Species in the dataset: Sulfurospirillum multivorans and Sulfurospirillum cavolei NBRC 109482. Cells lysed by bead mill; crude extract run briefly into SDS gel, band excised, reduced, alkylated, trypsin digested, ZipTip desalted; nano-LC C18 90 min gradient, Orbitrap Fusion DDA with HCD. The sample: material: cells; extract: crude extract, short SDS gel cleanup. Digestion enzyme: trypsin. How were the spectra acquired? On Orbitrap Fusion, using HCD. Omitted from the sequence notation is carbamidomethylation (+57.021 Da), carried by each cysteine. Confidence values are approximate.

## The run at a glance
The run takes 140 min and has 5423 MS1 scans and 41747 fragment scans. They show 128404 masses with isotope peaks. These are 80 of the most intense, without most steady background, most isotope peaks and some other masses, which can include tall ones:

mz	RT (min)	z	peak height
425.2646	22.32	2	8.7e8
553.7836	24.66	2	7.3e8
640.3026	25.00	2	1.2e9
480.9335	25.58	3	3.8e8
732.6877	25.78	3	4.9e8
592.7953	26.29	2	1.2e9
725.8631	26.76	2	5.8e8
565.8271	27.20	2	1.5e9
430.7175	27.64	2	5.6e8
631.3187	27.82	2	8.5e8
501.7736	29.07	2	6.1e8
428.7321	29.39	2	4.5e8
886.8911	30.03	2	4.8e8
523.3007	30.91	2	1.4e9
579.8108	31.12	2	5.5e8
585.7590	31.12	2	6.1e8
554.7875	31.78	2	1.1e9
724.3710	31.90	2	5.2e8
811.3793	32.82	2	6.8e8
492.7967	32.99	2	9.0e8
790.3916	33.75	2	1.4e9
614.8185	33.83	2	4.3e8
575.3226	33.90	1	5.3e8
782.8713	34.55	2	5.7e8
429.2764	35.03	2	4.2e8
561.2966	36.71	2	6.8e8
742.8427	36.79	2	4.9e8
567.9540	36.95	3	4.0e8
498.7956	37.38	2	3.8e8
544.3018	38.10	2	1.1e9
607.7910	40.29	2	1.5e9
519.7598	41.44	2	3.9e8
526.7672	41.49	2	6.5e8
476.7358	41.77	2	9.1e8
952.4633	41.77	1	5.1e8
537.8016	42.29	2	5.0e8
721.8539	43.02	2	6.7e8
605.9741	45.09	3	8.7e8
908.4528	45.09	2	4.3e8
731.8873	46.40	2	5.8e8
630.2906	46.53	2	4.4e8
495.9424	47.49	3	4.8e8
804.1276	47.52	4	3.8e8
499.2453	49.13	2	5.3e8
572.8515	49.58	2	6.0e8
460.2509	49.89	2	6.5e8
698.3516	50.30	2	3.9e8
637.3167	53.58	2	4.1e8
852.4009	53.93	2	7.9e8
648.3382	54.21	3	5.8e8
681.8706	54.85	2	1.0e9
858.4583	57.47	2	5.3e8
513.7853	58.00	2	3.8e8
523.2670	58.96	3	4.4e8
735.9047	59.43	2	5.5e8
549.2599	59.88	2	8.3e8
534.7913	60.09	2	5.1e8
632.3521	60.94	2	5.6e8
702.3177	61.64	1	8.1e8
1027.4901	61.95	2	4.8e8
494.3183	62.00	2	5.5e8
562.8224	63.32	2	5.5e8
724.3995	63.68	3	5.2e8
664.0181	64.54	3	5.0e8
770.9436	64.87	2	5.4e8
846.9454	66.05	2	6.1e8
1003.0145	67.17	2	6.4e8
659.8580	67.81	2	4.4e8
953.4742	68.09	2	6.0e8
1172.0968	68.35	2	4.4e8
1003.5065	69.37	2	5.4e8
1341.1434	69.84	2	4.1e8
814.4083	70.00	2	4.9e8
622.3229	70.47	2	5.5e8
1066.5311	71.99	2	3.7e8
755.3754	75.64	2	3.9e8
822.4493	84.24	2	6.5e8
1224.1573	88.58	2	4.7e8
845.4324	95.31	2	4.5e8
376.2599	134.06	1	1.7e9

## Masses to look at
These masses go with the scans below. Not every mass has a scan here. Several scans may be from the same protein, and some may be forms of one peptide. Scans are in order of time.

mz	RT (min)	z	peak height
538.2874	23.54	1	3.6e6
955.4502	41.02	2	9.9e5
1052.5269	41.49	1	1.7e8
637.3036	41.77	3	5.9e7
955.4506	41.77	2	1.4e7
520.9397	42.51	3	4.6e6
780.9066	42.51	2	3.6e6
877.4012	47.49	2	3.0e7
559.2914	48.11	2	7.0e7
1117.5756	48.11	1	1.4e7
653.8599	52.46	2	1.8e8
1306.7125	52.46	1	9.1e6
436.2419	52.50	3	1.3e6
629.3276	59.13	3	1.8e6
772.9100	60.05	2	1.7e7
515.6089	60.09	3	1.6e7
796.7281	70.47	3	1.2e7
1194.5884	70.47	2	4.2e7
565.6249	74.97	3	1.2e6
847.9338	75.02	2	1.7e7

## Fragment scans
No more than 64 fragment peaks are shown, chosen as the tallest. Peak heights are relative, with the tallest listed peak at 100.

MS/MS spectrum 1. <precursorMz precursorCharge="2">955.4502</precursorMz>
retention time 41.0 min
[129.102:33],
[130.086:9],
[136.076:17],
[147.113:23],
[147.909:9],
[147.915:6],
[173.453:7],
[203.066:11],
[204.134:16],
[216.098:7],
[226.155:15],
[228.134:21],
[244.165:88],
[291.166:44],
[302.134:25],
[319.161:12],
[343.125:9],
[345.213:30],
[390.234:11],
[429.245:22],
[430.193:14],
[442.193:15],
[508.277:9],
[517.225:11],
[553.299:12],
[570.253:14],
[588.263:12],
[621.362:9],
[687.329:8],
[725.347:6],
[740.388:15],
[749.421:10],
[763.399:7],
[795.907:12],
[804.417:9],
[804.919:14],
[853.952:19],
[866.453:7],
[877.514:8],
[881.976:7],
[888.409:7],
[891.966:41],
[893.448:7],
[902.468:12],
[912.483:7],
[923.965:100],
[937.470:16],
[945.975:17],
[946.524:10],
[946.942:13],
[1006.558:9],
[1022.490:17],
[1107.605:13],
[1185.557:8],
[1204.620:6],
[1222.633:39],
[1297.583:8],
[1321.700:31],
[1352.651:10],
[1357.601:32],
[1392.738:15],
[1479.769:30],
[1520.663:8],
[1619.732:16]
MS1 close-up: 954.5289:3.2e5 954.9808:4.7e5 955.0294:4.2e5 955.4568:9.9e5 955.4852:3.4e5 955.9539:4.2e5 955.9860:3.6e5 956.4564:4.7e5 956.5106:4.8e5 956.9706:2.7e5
Call: RYSISNTAEYGDYVSGK
Probability correct: 0.99
Ion assignments: 147.113 y1, 204.134 y2, 291.166 y3, 390.234 y4, 553.299 y5, 725.347 y7, 888.409 y8, 893.448 b8, 1022.490 b9, 1185.557 b10, 1357.601 b12, 1520.663 b13, 1619.732 b14, 129.102 y1-H2O, 130.086 y1-NH3, 946.942 prec-NH3++, 302.134 internal TAE, 136.076 imm. Y

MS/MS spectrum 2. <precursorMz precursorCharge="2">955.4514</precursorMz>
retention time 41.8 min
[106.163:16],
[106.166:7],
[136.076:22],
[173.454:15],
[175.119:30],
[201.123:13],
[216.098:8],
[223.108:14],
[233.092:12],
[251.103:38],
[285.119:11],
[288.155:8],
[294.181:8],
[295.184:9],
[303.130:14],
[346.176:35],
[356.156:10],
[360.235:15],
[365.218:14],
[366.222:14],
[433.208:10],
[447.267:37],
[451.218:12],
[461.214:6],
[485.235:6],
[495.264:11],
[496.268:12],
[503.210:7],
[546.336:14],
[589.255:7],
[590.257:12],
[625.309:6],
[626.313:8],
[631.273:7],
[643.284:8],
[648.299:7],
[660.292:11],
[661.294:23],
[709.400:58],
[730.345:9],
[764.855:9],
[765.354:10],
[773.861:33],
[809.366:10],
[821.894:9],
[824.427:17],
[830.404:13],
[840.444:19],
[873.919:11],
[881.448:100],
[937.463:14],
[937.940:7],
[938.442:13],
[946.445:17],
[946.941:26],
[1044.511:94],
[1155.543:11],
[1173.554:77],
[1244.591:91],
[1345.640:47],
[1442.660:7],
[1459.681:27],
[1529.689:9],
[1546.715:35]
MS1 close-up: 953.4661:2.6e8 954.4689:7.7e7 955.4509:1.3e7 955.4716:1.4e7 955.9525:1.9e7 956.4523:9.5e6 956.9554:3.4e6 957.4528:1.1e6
Call: YSISNTAEYGDYVSGKR
Probability correct: 0.99
Ion assignments: 175.119 y1, 360.235 y3, 447.267 y4, 546.336 y5, 709.400 y6, 824.427 y7, 881.448 y8, 1044.511 y9, 1173.554 y10, 1244.591 y11, 1345.640 y12, 1459.681 y13, 730.345 y13++, 1546.715 y14, 773.861 y14++, 830.404 y15++, 873.919 y16++, 251.103 b2, 451.218 b4, 1155.543 y10-H2O, 1442.660 y13-NH3, 1529.689 y14-NH3, 764.855 y14-H2O++, 765.354 y14-NH3++, 821.894 y15-NH3++, 233.092 b2-H2O, 346.176 b3-H2O, 433.208 b4-H2O, 648.299 b6-H2O, 223.108 a2, 946.445 prec-H2O++, 946.941 prec-NH3++, 201.123 internal SI, 216.098 internal NT, 285.119 internal SNT-H2O, 288.155 internal SIS, 303.130 internal SNT, 136.076 imm. Y

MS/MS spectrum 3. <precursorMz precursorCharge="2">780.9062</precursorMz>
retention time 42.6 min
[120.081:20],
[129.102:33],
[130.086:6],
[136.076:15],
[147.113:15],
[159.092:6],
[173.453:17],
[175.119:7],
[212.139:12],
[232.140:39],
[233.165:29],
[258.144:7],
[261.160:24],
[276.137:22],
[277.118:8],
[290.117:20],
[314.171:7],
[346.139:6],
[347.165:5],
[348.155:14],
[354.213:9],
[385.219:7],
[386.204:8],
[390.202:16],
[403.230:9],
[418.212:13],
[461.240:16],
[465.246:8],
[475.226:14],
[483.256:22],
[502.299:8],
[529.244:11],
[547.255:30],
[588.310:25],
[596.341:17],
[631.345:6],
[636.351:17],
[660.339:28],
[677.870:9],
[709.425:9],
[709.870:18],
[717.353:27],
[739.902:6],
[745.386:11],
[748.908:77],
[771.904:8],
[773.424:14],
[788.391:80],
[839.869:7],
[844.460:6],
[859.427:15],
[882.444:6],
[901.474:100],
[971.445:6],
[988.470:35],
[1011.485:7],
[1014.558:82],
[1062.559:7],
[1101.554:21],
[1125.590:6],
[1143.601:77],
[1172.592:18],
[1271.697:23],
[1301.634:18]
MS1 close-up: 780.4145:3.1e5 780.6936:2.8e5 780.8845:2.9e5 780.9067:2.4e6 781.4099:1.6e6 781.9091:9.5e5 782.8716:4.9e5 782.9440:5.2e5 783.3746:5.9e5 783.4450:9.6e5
Call: AAM[Oxidation]KEILAEIQDGR
Probability correct: 0.99
Ion assignments: 175.119 y1, 232.140 y2, 347.165 y3, 475.226 y4, 588.310 y5, 717.353 y6, 788.391 y7, 901.474 y8, 1014.558 y9, 1143.601 y10, 1271.697 y11, 636.351 y11++, 709.870 y12++, 745.386 y13++, 290.117 b3, 418.212 b4, 547.255 b5, 660.339 b6, 773.424 b7, 844.460 b8, 1125.590 y10-H2O, 677.870 y12-CH4SO++, 354.213 b4-CH4SO, 483.256 b5-CH4SO, 529.244 b5-H2O, 596.341 b6-CH4SO, 709.425 b7-CH4SO, 748.908 prec-CH4SO++, 771.904 prec-H2O++, 258.144 internal KE, 276.137 internal M[Oxidation]K, 314.171 internal LAE
Apparently also in the isolation window: IFEAIENNEVQQK [z=2] - 147.113 y1, 261.160 b2, 390.202 b3, 403.230 y3, 461.240 b4, 502.299 y4, 631.345 y5, 859.427 y7, 988.470 y8, 1101.554 y9, 1172.592 y10, 1301.634 y11

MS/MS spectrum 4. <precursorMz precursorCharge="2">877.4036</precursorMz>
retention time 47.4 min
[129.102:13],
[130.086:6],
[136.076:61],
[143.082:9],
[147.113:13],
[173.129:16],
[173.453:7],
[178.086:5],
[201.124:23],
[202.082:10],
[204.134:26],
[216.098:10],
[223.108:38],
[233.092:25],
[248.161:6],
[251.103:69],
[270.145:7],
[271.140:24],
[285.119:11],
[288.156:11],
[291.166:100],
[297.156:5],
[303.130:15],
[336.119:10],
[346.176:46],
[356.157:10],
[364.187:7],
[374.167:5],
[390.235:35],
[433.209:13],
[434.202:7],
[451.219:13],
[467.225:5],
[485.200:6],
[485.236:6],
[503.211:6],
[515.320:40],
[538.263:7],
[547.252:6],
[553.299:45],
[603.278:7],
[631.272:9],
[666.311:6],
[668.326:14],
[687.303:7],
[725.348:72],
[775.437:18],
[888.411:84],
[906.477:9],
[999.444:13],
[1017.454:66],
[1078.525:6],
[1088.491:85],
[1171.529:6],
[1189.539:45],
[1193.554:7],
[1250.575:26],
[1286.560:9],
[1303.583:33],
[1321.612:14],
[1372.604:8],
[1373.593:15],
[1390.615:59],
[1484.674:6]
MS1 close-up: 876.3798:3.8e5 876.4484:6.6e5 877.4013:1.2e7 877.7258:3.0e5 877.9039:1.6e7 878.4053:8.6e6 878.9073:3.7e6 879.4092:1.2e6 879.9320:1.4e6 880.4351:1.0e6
Against scan 1, this peptide measures about 156.09 Da lighter. Shared peaks include that scan's y1, y2, y3, y4, y5, y7 and y8.
Call: YSISNTAEYGDYVSGK
Probability correct: 0.99
Ion assignments: 147.113 y1, 204.134 y2, 291.166 y3, 390.235 y4, 553.299 y5, 668.326 y6, 725.348 y7, 888.411 y8, 1017.454 y9, 1088.491 y10, 1189.539 y11, 1303.583 y12, 1390.615 y13, 251.103 b2, 364.187 b3, 451.219 b4, 666.311 b6, 129.102 y1-H2O, 130.086 y1-NH3, 999.444 y9-H2O, 1171.529 y11-H2O, 1286.560 y12-NH3, 1372.604 y13-H2O, 1373.593 y13-NH3, 687.303 y13-NH3++, 233.092 b2-H2O, 346.176 b3-H2O, 433.209 b4-H2O, 547.252 b5-H2O, 223.108 a2, 173.129 internal SI-CO, 201.124 internal SI, 202.082 internal SN, 216.098 internal NT, 270.145 internal SIS-H2O, 285.119 internal SNT-H2O, 288.156 internal SIS, 303.130 internal SNT, 336.119 internal YGD, 374.167 internal SNTA, 136.076 imm. Y

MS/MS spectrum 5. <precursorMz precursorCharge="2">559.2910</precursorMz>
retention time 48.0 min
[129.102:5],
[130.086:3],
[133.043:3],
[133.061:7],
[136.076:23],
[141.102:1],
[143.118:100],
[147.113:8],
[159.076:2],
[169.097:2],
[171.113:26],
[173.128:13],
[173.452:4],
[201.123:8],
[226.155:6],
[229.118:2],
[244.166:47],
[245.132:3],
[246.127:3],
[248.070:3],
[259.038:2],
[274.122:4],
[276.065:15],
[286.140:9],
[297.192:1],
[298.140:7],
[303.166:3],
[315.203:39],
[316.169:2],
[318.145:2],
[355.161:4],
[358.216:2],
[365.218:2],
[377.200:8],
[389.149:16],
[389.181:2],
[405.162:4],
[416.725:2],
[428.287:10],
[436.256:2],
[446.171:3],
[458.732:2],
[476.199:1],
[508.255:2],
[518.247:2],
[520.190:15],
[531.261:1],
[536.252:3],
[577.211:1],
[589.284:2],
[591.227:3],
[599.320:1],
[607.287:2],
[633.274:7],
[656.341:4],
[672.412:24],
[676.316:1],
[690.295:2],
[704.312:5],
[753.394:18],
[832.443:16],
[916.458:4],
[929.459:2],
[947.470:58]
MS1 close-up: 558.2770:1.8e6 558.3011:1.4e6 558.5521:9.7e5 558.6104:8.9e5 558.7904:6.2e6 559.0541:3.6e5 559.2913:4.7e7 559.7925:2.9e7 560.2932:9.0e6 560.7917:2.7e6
Call: GIDCIMIAPK
Probability correct: 0.99
Ion assignments: 147.113 y1, 244.166 y2, 315.203 y3, 428.287 y4, 672.412 y6, 832.443 y7, 416.725 y7++, 947.470 y8, 171.113 b2, 286.140 b3, 446.171 b4, 690.295 b6, 129.102 y1-H2O, 130.086 y1-NH3, 226.155 y2-H2O, 297.192 y3-H2O, 929.459 y8-H2O, 143.118 a2, 141.102 internal AP-CO, 169.097 internal AP, 201.123 internal ID-CO, 229.118 internal ID, 245.132 internal IM, 246.127 internal CI-CO, 248.070 internal DC-CO, 274.122 internal CI, 276.065 internal DC, 316.169 internal MIA, 358.216 internal IMI, 389.149 internal IDC, 405.162 internal CIM, 518.247 internal CIMI, 520.190 internal DCIM, 133.043 imm. C(cam)

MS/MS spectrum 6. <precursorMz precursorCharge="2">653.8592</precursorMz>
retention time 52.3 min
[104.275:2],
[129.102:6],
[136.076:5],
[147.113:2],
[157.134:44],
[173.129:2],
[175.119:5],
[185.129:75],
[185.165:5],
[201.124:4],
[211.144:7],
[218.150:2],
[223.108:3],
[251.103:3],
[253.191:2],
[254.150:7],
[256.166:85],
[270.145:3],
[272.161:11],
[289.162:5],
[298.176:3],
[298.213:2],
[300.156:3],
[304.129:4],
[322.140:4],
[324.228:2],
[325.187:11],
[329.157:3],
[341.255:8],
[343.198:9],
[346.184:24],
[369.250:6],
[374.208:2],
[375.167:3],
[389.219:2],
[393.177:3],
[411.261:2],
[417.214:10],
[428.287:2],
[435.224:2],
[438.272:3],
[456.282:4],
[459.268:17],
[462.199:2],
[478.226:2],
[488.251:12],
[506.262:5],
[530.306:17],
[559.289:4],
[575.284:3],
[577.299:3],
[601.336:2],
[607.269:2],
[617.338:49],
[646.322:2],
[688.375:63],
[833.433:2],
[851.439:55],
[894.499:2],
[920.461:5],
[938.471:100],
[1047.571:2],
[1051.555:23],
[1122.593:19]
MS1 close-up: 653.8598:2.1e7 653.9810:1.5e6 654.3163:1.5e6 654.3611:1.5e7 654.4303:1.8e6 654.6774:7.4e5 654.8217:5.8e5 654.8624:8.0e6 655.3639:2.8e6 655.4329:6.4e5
Call: ALALSYASAIGGGR
Probability correct: 0.99
Ion assignments: 175.119 y1, 289.162 y3, 346.184 y4, 459.268 y5, 530.306 y6, 617.338 y7, 688.375 y8, 851.439 y9, 938.471 y10, 1051.555 y11, 1122.593 y12, 185.129 b2, 256.166 b3, 369.250 b4, 456.282 b5, 329.157 y4-NH3, 833.433 y9-H2O, 417.214 y9-H2O++, 920.461 y10-H2O, 438.272 b5-H2O, 601.336 b6-H2O, 157.134 a2, 341.255 a4, 428.287 a5, 173.129 internal LS-CO, 201.124 internal LS, 223.108 internal SY-CO, 251.103 internal SY, 254.150 internal ALS-H2O, 272.161 internal ALS, 298.213 internal LAL, 304.129 internal SYA-H2O, 322.140 internal SYA, 343.198 internal ASAI, 393.177 internal YASA, 435.224 internal ALSY, 136.076 imm. Y

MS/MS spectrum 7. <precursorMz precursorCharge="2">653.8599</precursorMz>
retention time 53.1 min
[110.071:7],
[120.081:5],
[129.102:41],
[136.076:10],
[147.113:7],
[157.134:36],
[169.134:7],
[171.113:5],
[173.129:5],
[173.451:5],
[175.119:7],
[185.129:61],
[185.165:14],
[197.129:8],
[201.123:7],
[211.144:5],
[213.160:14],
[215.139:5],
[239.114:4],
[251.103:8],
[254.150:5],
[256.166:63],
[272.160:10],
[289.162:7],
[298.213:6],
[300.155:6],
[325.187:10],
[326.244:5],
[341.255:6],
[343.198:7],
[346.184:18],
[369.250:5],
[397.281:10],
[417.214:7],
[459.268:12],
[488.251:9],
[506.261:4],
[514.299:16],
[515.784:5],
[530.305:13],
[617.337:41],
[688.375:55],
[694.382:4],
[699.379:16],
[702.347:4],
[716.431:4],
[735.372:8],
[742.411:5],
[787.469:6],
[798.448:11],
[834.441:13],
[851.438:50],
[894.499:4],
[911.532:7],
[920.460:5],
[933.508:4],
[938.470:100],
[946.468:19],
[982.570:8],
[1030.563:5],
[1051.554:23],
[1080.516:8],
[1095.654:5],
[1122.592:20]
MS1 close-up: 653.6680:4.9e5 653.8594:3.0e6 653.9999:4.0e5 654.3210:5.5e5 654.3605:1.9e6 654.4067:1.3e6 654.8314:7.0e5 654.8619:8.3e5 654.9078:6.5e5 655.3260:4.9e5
Same precursor as scan 6. Recurring here: that scan's y5, y6, y7, y8, y9, y10, y11 and y12.
Call: ALALSYASAIGGGR
Probability correct: 0.99
Ion assignments: 175.119 y1, 289.162 y3, 346.184 y4, 459.268 y5, 530.305 y6, 617.337 y7, 688.375 y8, 851.438 y9, 938.470 y10, 1051.554 y11, 1122.592 y12, 185.129 b2, 256.166 b3, 369.250 b4, 417.214 y9-H2O++, 920.460 y10-H2O, 157.134 a2, 341.255 a4, 171.113 internal IG, 173.129 internal LS-CO, 201.123 internal LS, 251.103 internal SY, 254.150 internal ALS-H2O, 272.160 internal ALS, 298.213 internal LAL, 343.198 internal ASAI, 136.076 imm. Y

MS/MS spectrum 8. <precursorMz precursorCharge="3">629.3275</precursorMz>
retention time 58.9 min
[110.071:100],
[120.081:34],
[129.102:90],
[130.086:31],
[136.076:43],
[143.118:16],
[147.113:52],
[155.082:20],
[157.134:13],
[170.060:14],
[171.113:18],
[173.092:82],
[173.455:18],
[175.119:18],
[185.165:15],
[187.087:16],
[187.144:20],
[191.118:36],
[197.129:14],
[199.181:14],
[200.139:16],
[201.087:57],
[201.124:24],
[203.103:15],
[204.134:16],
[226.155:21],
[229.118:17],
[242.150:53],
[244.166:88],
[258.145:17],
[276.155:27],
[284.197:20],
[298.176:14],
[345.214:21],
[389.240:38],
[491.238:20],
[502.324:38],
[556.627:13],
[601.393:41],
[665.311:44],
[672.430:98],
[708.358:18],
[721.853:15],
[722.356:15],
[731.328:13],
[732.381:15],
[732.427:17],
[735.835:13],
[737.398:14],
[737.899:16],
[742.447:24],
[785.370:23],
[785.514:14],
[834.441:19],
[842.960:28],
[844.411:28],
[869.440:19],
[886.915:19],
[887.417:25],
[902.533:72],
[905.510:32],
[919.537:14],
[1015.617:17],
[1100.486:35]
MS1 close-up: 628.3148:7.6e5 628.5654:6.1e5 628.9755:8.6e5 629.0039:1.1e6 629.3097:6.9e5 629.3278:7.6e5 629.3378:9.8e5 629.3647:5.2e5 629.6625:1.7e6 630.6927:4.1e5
Call: AFGHGFNIHYGQIVTPK
Probability correct: 0.99
Ion assignments: 147.113 y1, 244.166 y2, 345.214 y3, 742.447 y7, 905.510 y8, 737.398 y13++, 834.441 y15++, 556.627 y15+++, 731.328 b7, 844.411 b8, 491.238 b9++, 665.311 b12++, 721.853 b13++, 129.102 y1-H2O, 130.086 y1-NH3, 226.155 y2-H2O, 191.118 a2, 298.176 internal VTP, 110.071 imm. H, 120.081 imm. F, 136.076 imm. Y, 722.356 b13++ isotope, 737.899 y13++ isotope

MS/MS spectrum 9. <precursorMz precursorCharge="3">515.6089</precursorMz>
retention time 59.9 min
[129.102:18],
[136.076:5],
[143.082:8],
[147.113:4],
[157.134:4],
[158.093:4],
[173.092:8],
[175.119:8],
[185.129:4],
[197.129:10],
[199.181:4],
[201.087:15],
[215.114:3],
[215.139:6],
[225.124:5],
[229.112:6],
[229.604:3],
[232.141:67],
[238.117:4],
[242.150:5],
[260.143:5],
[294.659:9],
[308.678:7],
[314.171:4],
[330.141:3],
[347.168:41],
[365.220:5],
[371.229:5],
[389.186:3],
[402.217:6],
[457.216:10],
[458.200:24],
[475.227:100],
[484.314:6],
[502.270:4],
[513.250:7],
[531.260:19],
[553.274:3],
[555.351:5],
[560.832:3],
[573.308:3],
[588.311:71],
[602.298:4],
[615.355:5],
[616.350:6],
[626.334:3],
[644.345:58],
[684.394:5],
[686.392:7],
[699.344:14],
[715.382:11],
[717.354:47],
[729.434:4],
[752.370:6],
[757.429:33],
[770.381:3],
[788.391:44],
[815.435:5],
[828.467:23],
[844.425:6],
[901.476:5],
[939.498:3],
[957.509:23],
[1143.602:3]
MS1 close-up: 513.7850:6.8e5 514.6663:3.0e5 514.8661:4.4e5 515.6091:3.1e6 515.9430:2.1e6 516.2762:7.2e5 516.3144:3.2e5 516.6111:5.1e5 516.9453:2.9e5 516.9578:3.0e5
Compared with scan 3, the neutral mass is about 15.99 Da lighter. Recurring here: scan 3's y2, y3, y4, y5, y6, y7, y8 and y10. Shifted by that mass: scan 3's b4 to 402.217, b5 to 531.260, b6 to 644.345, b7 to 757.429, b8 to 828.467.
Call: AAMKEILAEIQDGR
Probability correct: 0.99
Ion assignments: 175.119 y1, 232.141 y2, 347.168 y3, 475.227 y4, 238.117 y4++, 588.311 y5, 294.659 y5++, 717.354 y6, 788.391 y7, 901.476 y8, 1143.602 y10, 143.082 b2, 402.217 b4, 531.260 b5, 644.345 b6, 757.429 b7, 828.467 b8, 957.509 b9, 158.093 y1-NH3, 215.114 y2-NH3, 330.141 y3-NH3, 457.216 y4-H2O, 458.200 y4-NH3, 229.112 y4-H2O++, 229.604 y4-NH3++, 699.344 y6-H2O, 770.381 y7-H2O, 513.250 b5-H2O, 626.334 b6-H2O, 939.498 b9-H2O, 616.350 a6, 729.434 a7, 157.134 internal LA-CO, 173.092 internal AE-CO, 185.129 internal LA, 201.087 internal AE, 242.150 internal IQ, 260.143 internal MK, 314.171 internal LAE, 371.229 internal KEI, 389.186 internal MKE, 484.314 internal KEIL, 502.270 internal MKEI

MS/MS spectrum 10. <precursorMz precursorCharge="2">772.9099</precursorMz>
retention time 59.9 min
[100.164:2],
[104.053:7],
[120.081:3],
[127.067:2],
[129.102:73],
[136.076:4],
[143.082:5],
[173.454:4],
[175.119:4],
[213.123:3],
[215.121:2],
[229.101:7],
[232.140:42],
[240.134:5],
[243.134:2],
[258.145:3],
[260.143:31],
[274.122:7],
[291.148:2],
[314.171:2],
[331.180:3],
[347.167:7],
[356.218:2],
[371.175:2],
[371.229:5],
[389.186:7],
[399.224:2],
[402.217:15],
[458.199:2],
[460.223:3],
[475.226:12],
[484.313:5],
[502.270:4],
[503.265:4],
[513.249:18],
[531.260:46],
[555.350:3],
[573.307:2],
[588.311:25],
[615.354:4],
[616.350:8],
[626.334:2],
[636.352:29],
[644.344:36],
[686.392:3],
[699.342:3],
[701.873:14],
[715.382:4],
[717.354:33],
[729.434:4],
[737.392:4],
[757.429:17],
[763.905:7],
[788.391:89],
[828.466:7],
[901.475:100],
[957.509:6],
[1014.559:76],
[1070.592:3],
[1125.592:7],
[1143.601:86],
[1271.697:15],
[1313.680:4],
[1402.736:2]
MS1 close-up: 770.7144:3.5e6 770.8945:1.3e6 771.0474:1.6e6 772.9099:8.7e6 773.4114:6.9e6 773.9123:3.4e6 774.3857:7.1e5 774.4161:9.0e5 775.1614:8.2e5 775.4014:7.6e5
Same neutral mass as scan 9, at another charge and at about the same time. The peaks in common include that scan's y2, y3, y4, y5, y6, y7, y8 and y10.
Call: AAMKEILAEIQDGR
Probability correct: 0.99
Ion assignments: 175.119 y1, 232.140 y2, 347.167 y3, 475.226 y4, 588.311 y5, 717.354 y6, 788.391 y7, 901.475 y8, 1014.559 y9, 1143.601 y10, 1271.697 y11, 636.352 y11++, 1402.736 y12, 701.873 y12++, 737.392 y13++, 143.082 b2, 274.122 b3, 402.217 b4, 531.260 b5, 644.344 b6, 757.429 b7, 828.466 b8, 957.509 b9, 1070.592 b10, 1313.680 b12, 458.199 y4-NH3, 699.342 y6-H2O, 1125.592 y10-H2O, 513.249 b5-H2O, 626.334 b6-H2O, 503.265 a5, 616.350 a6, 729.434 a7, 763.905 prec-H2O++, 240.134 internal KE-H2O, 243.134 internal EI, 258.145 internal KE, 260.143 internal MK, 314.171 internal LAE, 331.180 internal AMK, 356.218 internal EIL, 371.175 internal MKE-H2O, 371.229 internal KEI, 389.186 internal MKE, 460.223 internal AMKE, 484.313 internal KEIL, 502.270 internal MKEI, 104.053 imm. M

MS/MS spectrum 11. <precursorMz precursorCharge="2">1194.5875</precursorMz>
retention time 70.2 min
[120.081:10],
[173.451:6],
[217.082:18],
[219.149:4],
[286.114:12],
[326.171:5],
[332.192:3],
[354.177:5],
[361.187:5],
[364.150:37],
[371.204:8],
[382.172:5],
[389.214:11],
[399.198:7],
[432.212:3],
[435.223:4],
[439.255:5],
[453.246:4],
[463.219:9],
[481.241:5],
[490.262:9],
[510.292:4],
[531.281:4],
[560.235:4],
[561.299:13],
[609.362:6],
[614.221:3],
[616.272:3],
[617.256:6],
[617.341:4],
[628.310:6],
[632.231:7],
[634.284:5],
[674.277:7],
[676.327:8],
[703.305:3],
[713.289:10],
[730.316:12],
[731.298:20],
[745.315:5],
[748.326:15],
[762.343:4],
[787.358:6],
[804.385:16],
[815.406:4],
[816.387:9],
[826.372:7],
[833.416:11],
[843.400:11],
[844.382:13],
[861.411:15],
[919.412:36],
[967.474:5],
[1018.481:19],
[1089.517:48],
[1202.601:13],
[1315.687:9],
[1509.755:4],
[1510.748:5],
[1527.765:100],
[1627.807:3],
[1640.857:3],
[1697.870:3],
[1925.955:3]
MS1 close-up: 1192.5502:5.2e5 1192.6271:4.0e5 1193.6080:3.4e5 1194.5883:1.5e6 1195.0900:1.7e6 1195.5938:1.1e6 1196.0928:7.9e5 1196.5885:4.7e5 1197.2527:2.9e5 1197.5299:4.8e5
Call: SEFVNGGGIPDLIAVDQDATGNAK
Probability correct: 0.99
Ion assignments: 332.192 y3, 389.214 y4, 490.262 y5, 561.299 y6, 676.327 y7, 804.385 y8, 919.412 y9, 1018.481 y10, 1089.517 y11, 1202.601 y12, 1315.687 y13, 1527.765 y15, 1640.857 y16, 1697.870 y17, 1925.955 y20, 217.082 b2, 364.150 b3, 463.219 b4, 634.284 b6, 748.326 b8, 861.411 b9, 371.204 y4-H2O, 787.358 y8-NH3, 1509.755 y15-H2O, 1510.748 y15-NH3, 560.235 b5-NH3, 616.272 b6-H2O, 617.256 b6-NH3, 674.277 b7-NH3, 730.316 b8-H2O, 731.298 b8-NH3, 843.400 b9-H2O, 844.382 b9-NH3, 435.223 a4, 833.416 a9, 286.114 internal NGGG, 326.171 internal IPD, 361.187 internal FVN, 439.255 internal IPDL, 510.292 internal PDLIA, 609.362 internal PDLIAV, 120.081 imm. F

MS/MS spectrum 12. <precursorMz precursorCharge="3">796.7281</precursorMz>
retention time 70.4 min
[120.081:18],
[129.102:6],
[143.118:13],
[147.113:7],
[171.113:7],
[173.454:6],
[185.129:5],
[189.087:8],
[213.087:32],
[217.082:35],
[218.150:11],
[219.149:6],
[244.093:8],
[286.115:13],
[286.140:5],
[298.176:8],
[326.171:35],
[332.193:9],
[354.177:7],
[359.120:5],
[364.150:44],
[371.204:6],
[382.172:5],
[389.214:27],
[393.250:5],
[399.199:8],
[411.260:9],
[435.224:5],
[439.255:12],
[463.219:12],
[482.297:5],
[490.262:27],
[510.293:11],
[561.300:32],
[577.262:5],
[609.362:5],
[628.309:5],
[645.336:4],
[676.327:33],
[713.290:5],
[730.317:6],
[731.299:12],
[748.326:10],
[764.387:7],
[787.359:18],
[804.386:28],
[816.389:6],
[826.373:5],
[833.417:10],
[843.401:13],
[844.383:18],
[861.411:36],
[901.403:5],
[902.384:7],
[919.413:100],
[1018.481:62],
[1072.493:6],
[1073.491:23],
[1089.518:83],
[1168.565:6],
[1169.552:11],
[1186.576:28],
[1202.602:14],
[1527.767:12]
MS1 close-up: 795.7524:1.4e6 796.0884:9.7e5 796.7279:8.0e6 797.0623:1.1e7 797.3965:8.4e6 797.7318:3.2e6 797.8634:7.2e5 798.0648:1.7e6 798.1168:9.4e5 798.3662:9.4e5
Same neutral mass as scan 11, in a different charge state and at about the same time. Recurring here: scan 11's y6, y7, y8, y9, y10, y11, y12 and y15.
Call: SEFVNGGGIPDLIAVDQDATGNAK
Probability correct: 0.99
Ion assignments: 147.113 y1, 218.150 y2, 332.193 y3, 389.214 y4, 490.262 y5, 561.300 y6, 676.327 y7, 804.386 y8, 919.413 y9, 1018.481 y10, 1089.518 y11, 1202.602 y12, 1527.767 y15, 764.387 y15++, 217.082 b2, 364.150 b3, 463.219 b4, 577.262 b5, 748.326 b8, 861.411 b9, 1073.491 b11, 1186.576 b12, 129.102 y1-H2O, 371.204 y4-H2O, 787.359 y8-NH3, 901.403 y9-H2O, 902.384 y9-NH3, 1072.493 y11-NH3, 730.317 b8-H2O, 731.299 b8-NH3, 843.401 b9-H2O, 844.383 b9-NH3, 1168.565 b12-H2O, 1169.552 b12-NH3, 189.087 a2, 435.224 a4, 833.417 a9, 143.118 internal GI-CO, 171.113 internal GI, 185.129 internal IA, 213.087 internal PD, 244.093 internal DQ, 286.115 internal NGGG, 286.140 internal AVD, 326.171 internal IPD, 359.120 internal DQD, 439.255 internal IPDL, 510.293 internal PDLIA, 609.362 internal PDLIAV, 120.081 imm. F

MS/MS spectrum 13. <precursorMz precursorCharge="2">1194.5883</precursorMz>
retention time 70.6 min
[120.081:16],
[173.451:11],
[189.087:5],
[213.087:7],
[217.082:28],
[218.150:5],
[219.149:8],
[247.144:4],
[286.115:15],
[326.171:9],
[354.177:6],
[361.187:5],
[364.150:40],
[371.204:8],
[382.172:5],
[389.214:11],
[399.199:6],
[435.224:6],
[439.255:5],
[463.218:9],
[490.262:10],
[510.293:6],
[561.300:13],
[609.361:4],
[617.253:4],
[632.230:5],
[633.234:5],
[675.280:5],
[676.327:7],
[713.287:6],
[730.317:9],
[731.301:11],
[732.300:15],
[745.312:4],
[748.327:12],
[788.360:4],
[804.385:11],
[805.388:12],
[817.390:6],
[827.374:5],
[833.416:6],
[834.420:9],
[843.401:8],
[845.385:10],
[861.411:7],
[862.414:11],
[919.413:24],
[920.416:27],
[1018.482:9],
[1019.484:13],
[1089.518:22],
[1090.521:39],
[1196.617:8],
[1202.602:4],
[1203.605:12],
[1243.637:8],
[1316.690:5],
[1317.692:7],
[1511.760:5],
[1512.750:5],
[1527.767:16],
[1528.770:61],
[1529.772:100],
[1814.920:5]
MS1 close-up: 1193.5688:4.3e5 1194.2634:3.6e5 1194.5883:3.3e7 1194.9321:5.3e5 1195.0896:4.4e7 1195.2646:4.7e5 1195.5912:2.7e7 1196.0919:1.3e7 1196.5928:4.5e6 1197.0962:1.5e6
Same neutral mass as scan 12, at another charge and at about the same time. Recurring here: that scan's y6, y7, y8, y9, y10, y11, y12 and y15.
Call: SEFVNGGGIPDLIAVDQDATGNAK
Probability correct: 0.99
Ion assignments: 218.150 y2, 389.214 y4, 490.262 y5, 561.300 y6, 676.327 y7, 804.385 y8, 919.413 y9, 1018.482 y10, 1089.518 y11, 1202.602 y12, 1527.767 y15, 217.082 b2, 364.150 b3, 463.218 b4, 748.327 b8, 861.411 b9, 371.204 y4-H2O, 617.253 b6-NH3, 730.317 b8-H2O, 731.301 b8-NH3, 843.401 b9-H2O, 189.087 a2, 435.224 a4, 833.416 a9, 286.115 internal NGGG, 326.171 internal IPD, 361.187 internal FVN, 439.255 internal IPDL, 510.293 internal PDLIA, 609.361 internal PDLIAV, 120.081 imm. F, 805.388 y8 isotope, 920.416 y9 isotope

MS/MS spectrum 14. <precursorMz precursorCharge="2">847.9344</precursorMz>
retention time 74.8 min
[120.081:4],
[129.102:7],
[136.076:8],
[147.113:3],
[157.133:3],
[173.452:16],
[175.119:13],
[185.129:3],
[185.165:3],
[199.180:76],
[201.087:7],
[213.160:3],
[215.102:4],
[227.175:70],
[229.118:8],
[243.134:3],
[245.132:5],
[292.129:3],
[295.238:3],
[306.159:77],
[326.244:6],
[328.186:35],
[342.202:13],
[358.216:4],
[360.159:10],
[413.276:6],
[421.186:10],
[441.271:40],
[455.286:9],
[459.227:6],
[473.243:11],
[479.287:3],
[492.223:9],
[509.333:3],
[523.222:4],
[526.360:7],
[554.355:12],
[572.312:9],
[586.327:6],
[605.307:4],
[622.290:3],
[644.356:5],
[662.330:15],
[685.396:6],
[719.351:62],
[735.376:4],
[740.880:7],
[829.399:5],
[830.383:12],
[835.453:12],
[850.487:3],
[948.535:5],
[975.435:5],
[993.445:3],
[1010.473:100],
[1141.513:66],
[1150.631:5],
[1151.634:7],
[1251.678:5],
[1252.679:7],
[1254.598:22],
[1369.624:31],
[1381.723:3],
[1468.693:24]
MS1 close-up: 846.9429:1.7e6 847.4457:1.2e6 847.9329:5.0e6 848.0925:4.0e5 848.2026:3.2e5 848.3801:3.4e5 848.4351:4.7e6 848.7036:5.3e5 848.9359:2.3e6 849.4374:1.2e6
Call: LIVDLMYQGGIADMR
Probability correct: 0.99
Ion assignments: 175.119 y1, 306.159 y2, 421.186 y3, 492.223 y4, 605.307 y5, 662.330 y6, 719.351 y7, 1010.473 y9, 1141.513 y10, 1254.598 y11, 1369.624 y12, 1468.693 y13, 227.175 b2, 326.244 b3, 441.271 b4, 554.355 b5, 685.396 b6, 829.399 y8-H2O, 830.383 y8-NH3, 993.445 y9-NH3, 199.180 a2, 413.276 a4, 526.360 a5, 157.133 internal IA-CO, 185.129 internal IA, 185.165 internal IV-CO, 213.160 internal IV, 215.102 internal VD, 229.118 internal DL, 245.132 internal LM, 292.129 internal YQ, 328.186 internal IVD, 360.159 internal DLM, 459.227 internal VDLM, 523.222 internal DLMY, 136.076 imm. Y

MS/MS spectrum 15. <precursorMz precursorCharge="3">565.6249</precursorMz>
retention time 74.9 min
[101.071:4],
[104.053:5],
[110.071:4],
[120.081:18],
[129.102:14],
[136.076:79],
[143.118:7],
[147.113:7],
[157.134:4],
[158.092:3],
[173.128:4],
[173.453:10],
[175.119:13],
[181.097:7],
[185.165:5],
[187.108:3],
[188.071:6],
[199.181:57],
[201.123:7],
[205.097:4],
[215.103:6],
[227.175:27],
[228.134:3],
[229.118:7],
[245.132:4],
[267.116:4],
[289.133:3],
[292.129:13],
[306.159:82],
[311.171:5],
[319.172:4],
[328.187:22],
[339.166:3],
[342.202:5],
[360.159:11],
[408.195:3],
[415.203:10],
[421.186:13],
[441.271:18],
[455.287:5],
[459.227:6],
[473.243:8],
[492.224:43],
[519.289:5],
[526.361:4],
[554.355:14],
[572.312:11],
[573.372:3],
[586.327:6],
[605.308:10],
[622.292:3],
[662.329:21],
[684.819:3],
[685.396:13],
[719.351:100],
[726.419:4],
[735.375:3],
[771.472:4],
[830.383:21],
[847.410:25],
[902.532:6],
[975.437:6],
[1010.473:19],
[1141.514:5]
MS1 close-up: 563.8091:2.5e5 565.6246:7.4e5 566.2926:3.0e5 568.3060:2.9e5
The same neutral mass as scan 14, in a different charge state and at about the same time. Recurring here: scan 14's y2, y3, y4, y5, y6, y7, y9 and y10.
Call: LIVDLMYQGGIADMR
Probability correct: 0.99
Ion assignments: 175.119 y1, 306.159 y2, 421.186 y3, 492.224 y4, 605.308 y5, 662.329 y6, 719.351 y7, 847.410 y8, 1010.473 y9, 1141.514 y10, 227.175 b2, 441.271 b4, 554.355 b5, 685.396 b6, 158.092 y1-NH3, 289.133 y2-NH3, 830.383 y8-NH3, 415.203 y8-H2O++, 199.181 a2, 526.361 a5, 187.108 internal VD-CO, 201.123 internal DL-CO, 215.103 internal VD, 228.134 internal GGI, 229.118 internal DL, 245.132 internal LM, 292.129 internal YQ, 328.187 internal IVD, 360.159 internal DLM, 408.195 internal LMY, 459.227 internal VDLM, 101.071 imm. Q, 104.053 imm. M, 136.076 imm. Y

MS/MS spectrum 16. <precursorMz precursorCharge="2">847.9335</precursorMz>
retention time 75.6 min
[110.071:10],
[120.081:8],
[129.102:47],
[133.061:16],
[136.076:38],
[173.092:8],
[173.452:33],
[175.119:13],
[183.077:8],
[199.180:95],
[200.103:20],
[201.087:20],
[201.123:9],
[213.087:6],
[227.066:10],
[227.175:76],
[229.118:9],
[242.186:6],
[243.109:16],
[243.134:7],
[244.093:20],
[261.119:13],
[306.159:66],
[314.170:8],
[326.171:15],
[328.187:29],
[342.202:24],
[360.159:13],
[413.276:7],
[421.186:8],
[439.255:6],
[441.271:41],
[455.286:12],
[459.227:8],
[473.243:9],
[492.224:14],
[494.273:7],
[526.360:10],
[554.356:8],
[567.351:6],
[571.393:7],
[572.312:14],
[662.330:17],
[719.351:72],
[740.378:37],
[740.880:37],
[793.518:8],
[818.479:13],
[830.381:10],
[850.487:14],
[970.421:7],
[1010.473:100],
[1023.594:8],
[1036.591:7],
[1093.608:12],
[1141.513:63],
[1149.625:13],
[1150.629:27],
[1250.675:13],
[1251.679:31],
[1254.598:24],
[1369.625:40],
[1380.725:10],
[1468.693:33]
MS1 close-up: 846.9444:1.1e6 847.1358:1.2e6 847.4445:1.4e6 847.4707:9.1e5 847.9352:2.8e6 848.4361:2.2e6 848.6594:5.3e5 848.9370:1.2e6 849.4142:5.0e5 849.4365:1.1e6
Same neutral mass as scan 15, at another charge. The peaks in common include scan 15's y1, y2, y3, y4, y6, y7, y9 and y10.
Call: LIVDLMYQGGIADMR
Probability correct: 0.99
Ion assignments: 175.119 y1, 306.159 y2, 421.186 y3, 492.224 y4, 662.330 y6, 719.351 y7, 1010.473 y9, 1141.513 y10, 1254.598 y11, 1369.625 y12, 1468.693 y13, 227.175 b2, 441.271 b4, 554.356 b5, 830.381 y8-NH3, 199.180 a2, 413.276 a4, 526.360 a5, 201.123 internal DL-CO, 229.118 internal DL, 243.109 internal QGG, 328.187 internal IVD, 360.159 internal DLM, 459.227 internal VDLM, 136.076 imm. Y

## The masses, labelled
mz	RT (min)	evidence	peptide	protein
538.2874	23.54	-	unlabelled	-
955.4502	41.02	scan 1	RYSISNTAEYGDYVSGK	ilvC
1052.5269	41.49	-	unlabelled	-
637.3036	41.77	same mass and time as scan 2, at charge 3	YSISNTAEYGDYVSGKR	ilvC
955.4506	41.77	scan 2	YSISNTAEYGDYVSGKR	ilvC
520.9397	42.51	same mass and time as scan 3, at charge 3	AAM[Oxidation]KEILAEIQDGR	ilvC
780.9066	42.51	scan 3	AAM[Oxidation]KEILAEIQDGR	ilvC
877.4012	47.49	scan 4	YSISNTAEYGDYVSGK	ilvC
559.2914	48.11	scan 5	GIDCIMIAPK	ilvC
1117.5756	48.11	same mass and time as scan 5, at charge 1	GIDCIMIAPK	ilvC
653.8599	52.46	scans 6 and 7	ALALSYASAIGGGR	ilvC
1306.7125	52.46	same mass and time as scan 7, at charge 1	ALALSYASAIGGGR	ilvC
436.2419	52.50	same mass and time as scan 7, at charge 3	ALALSYASAIGGGR	ilvC
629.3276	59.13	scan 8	AFGHGFNIHYGQIVTPK	ilvC
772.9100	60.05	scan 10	AAMKEILAEIQDGR	ilvC
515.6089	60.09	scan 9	AAMKEILAEIQDGR	ilvC
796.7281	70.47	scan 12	SEFVNGGGIPDLIAVDQDATGNAK	ilvC
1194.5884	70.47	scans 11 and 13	SEFVNGGGIPDLIAVDQDATGNAK	ilvC
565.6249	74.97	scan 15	LIVDLMYQGGIADMR	ilvC
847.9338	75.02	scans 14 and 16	LIVDLMYQGGIADMR	ilvC

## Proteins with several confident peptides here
- Scans 1, 2, 3, 4, 5, 6, 7, 8, 9, 10, 11, 12, 13, 14, 15 and 16: 9 peptides of Ketol-acid reductoisomerase (NADP(+)) (ilvC, A0AA86AKT8). These scans cover residues 106-132, 140-177, 235-266 and 274-287 of its 340 residues.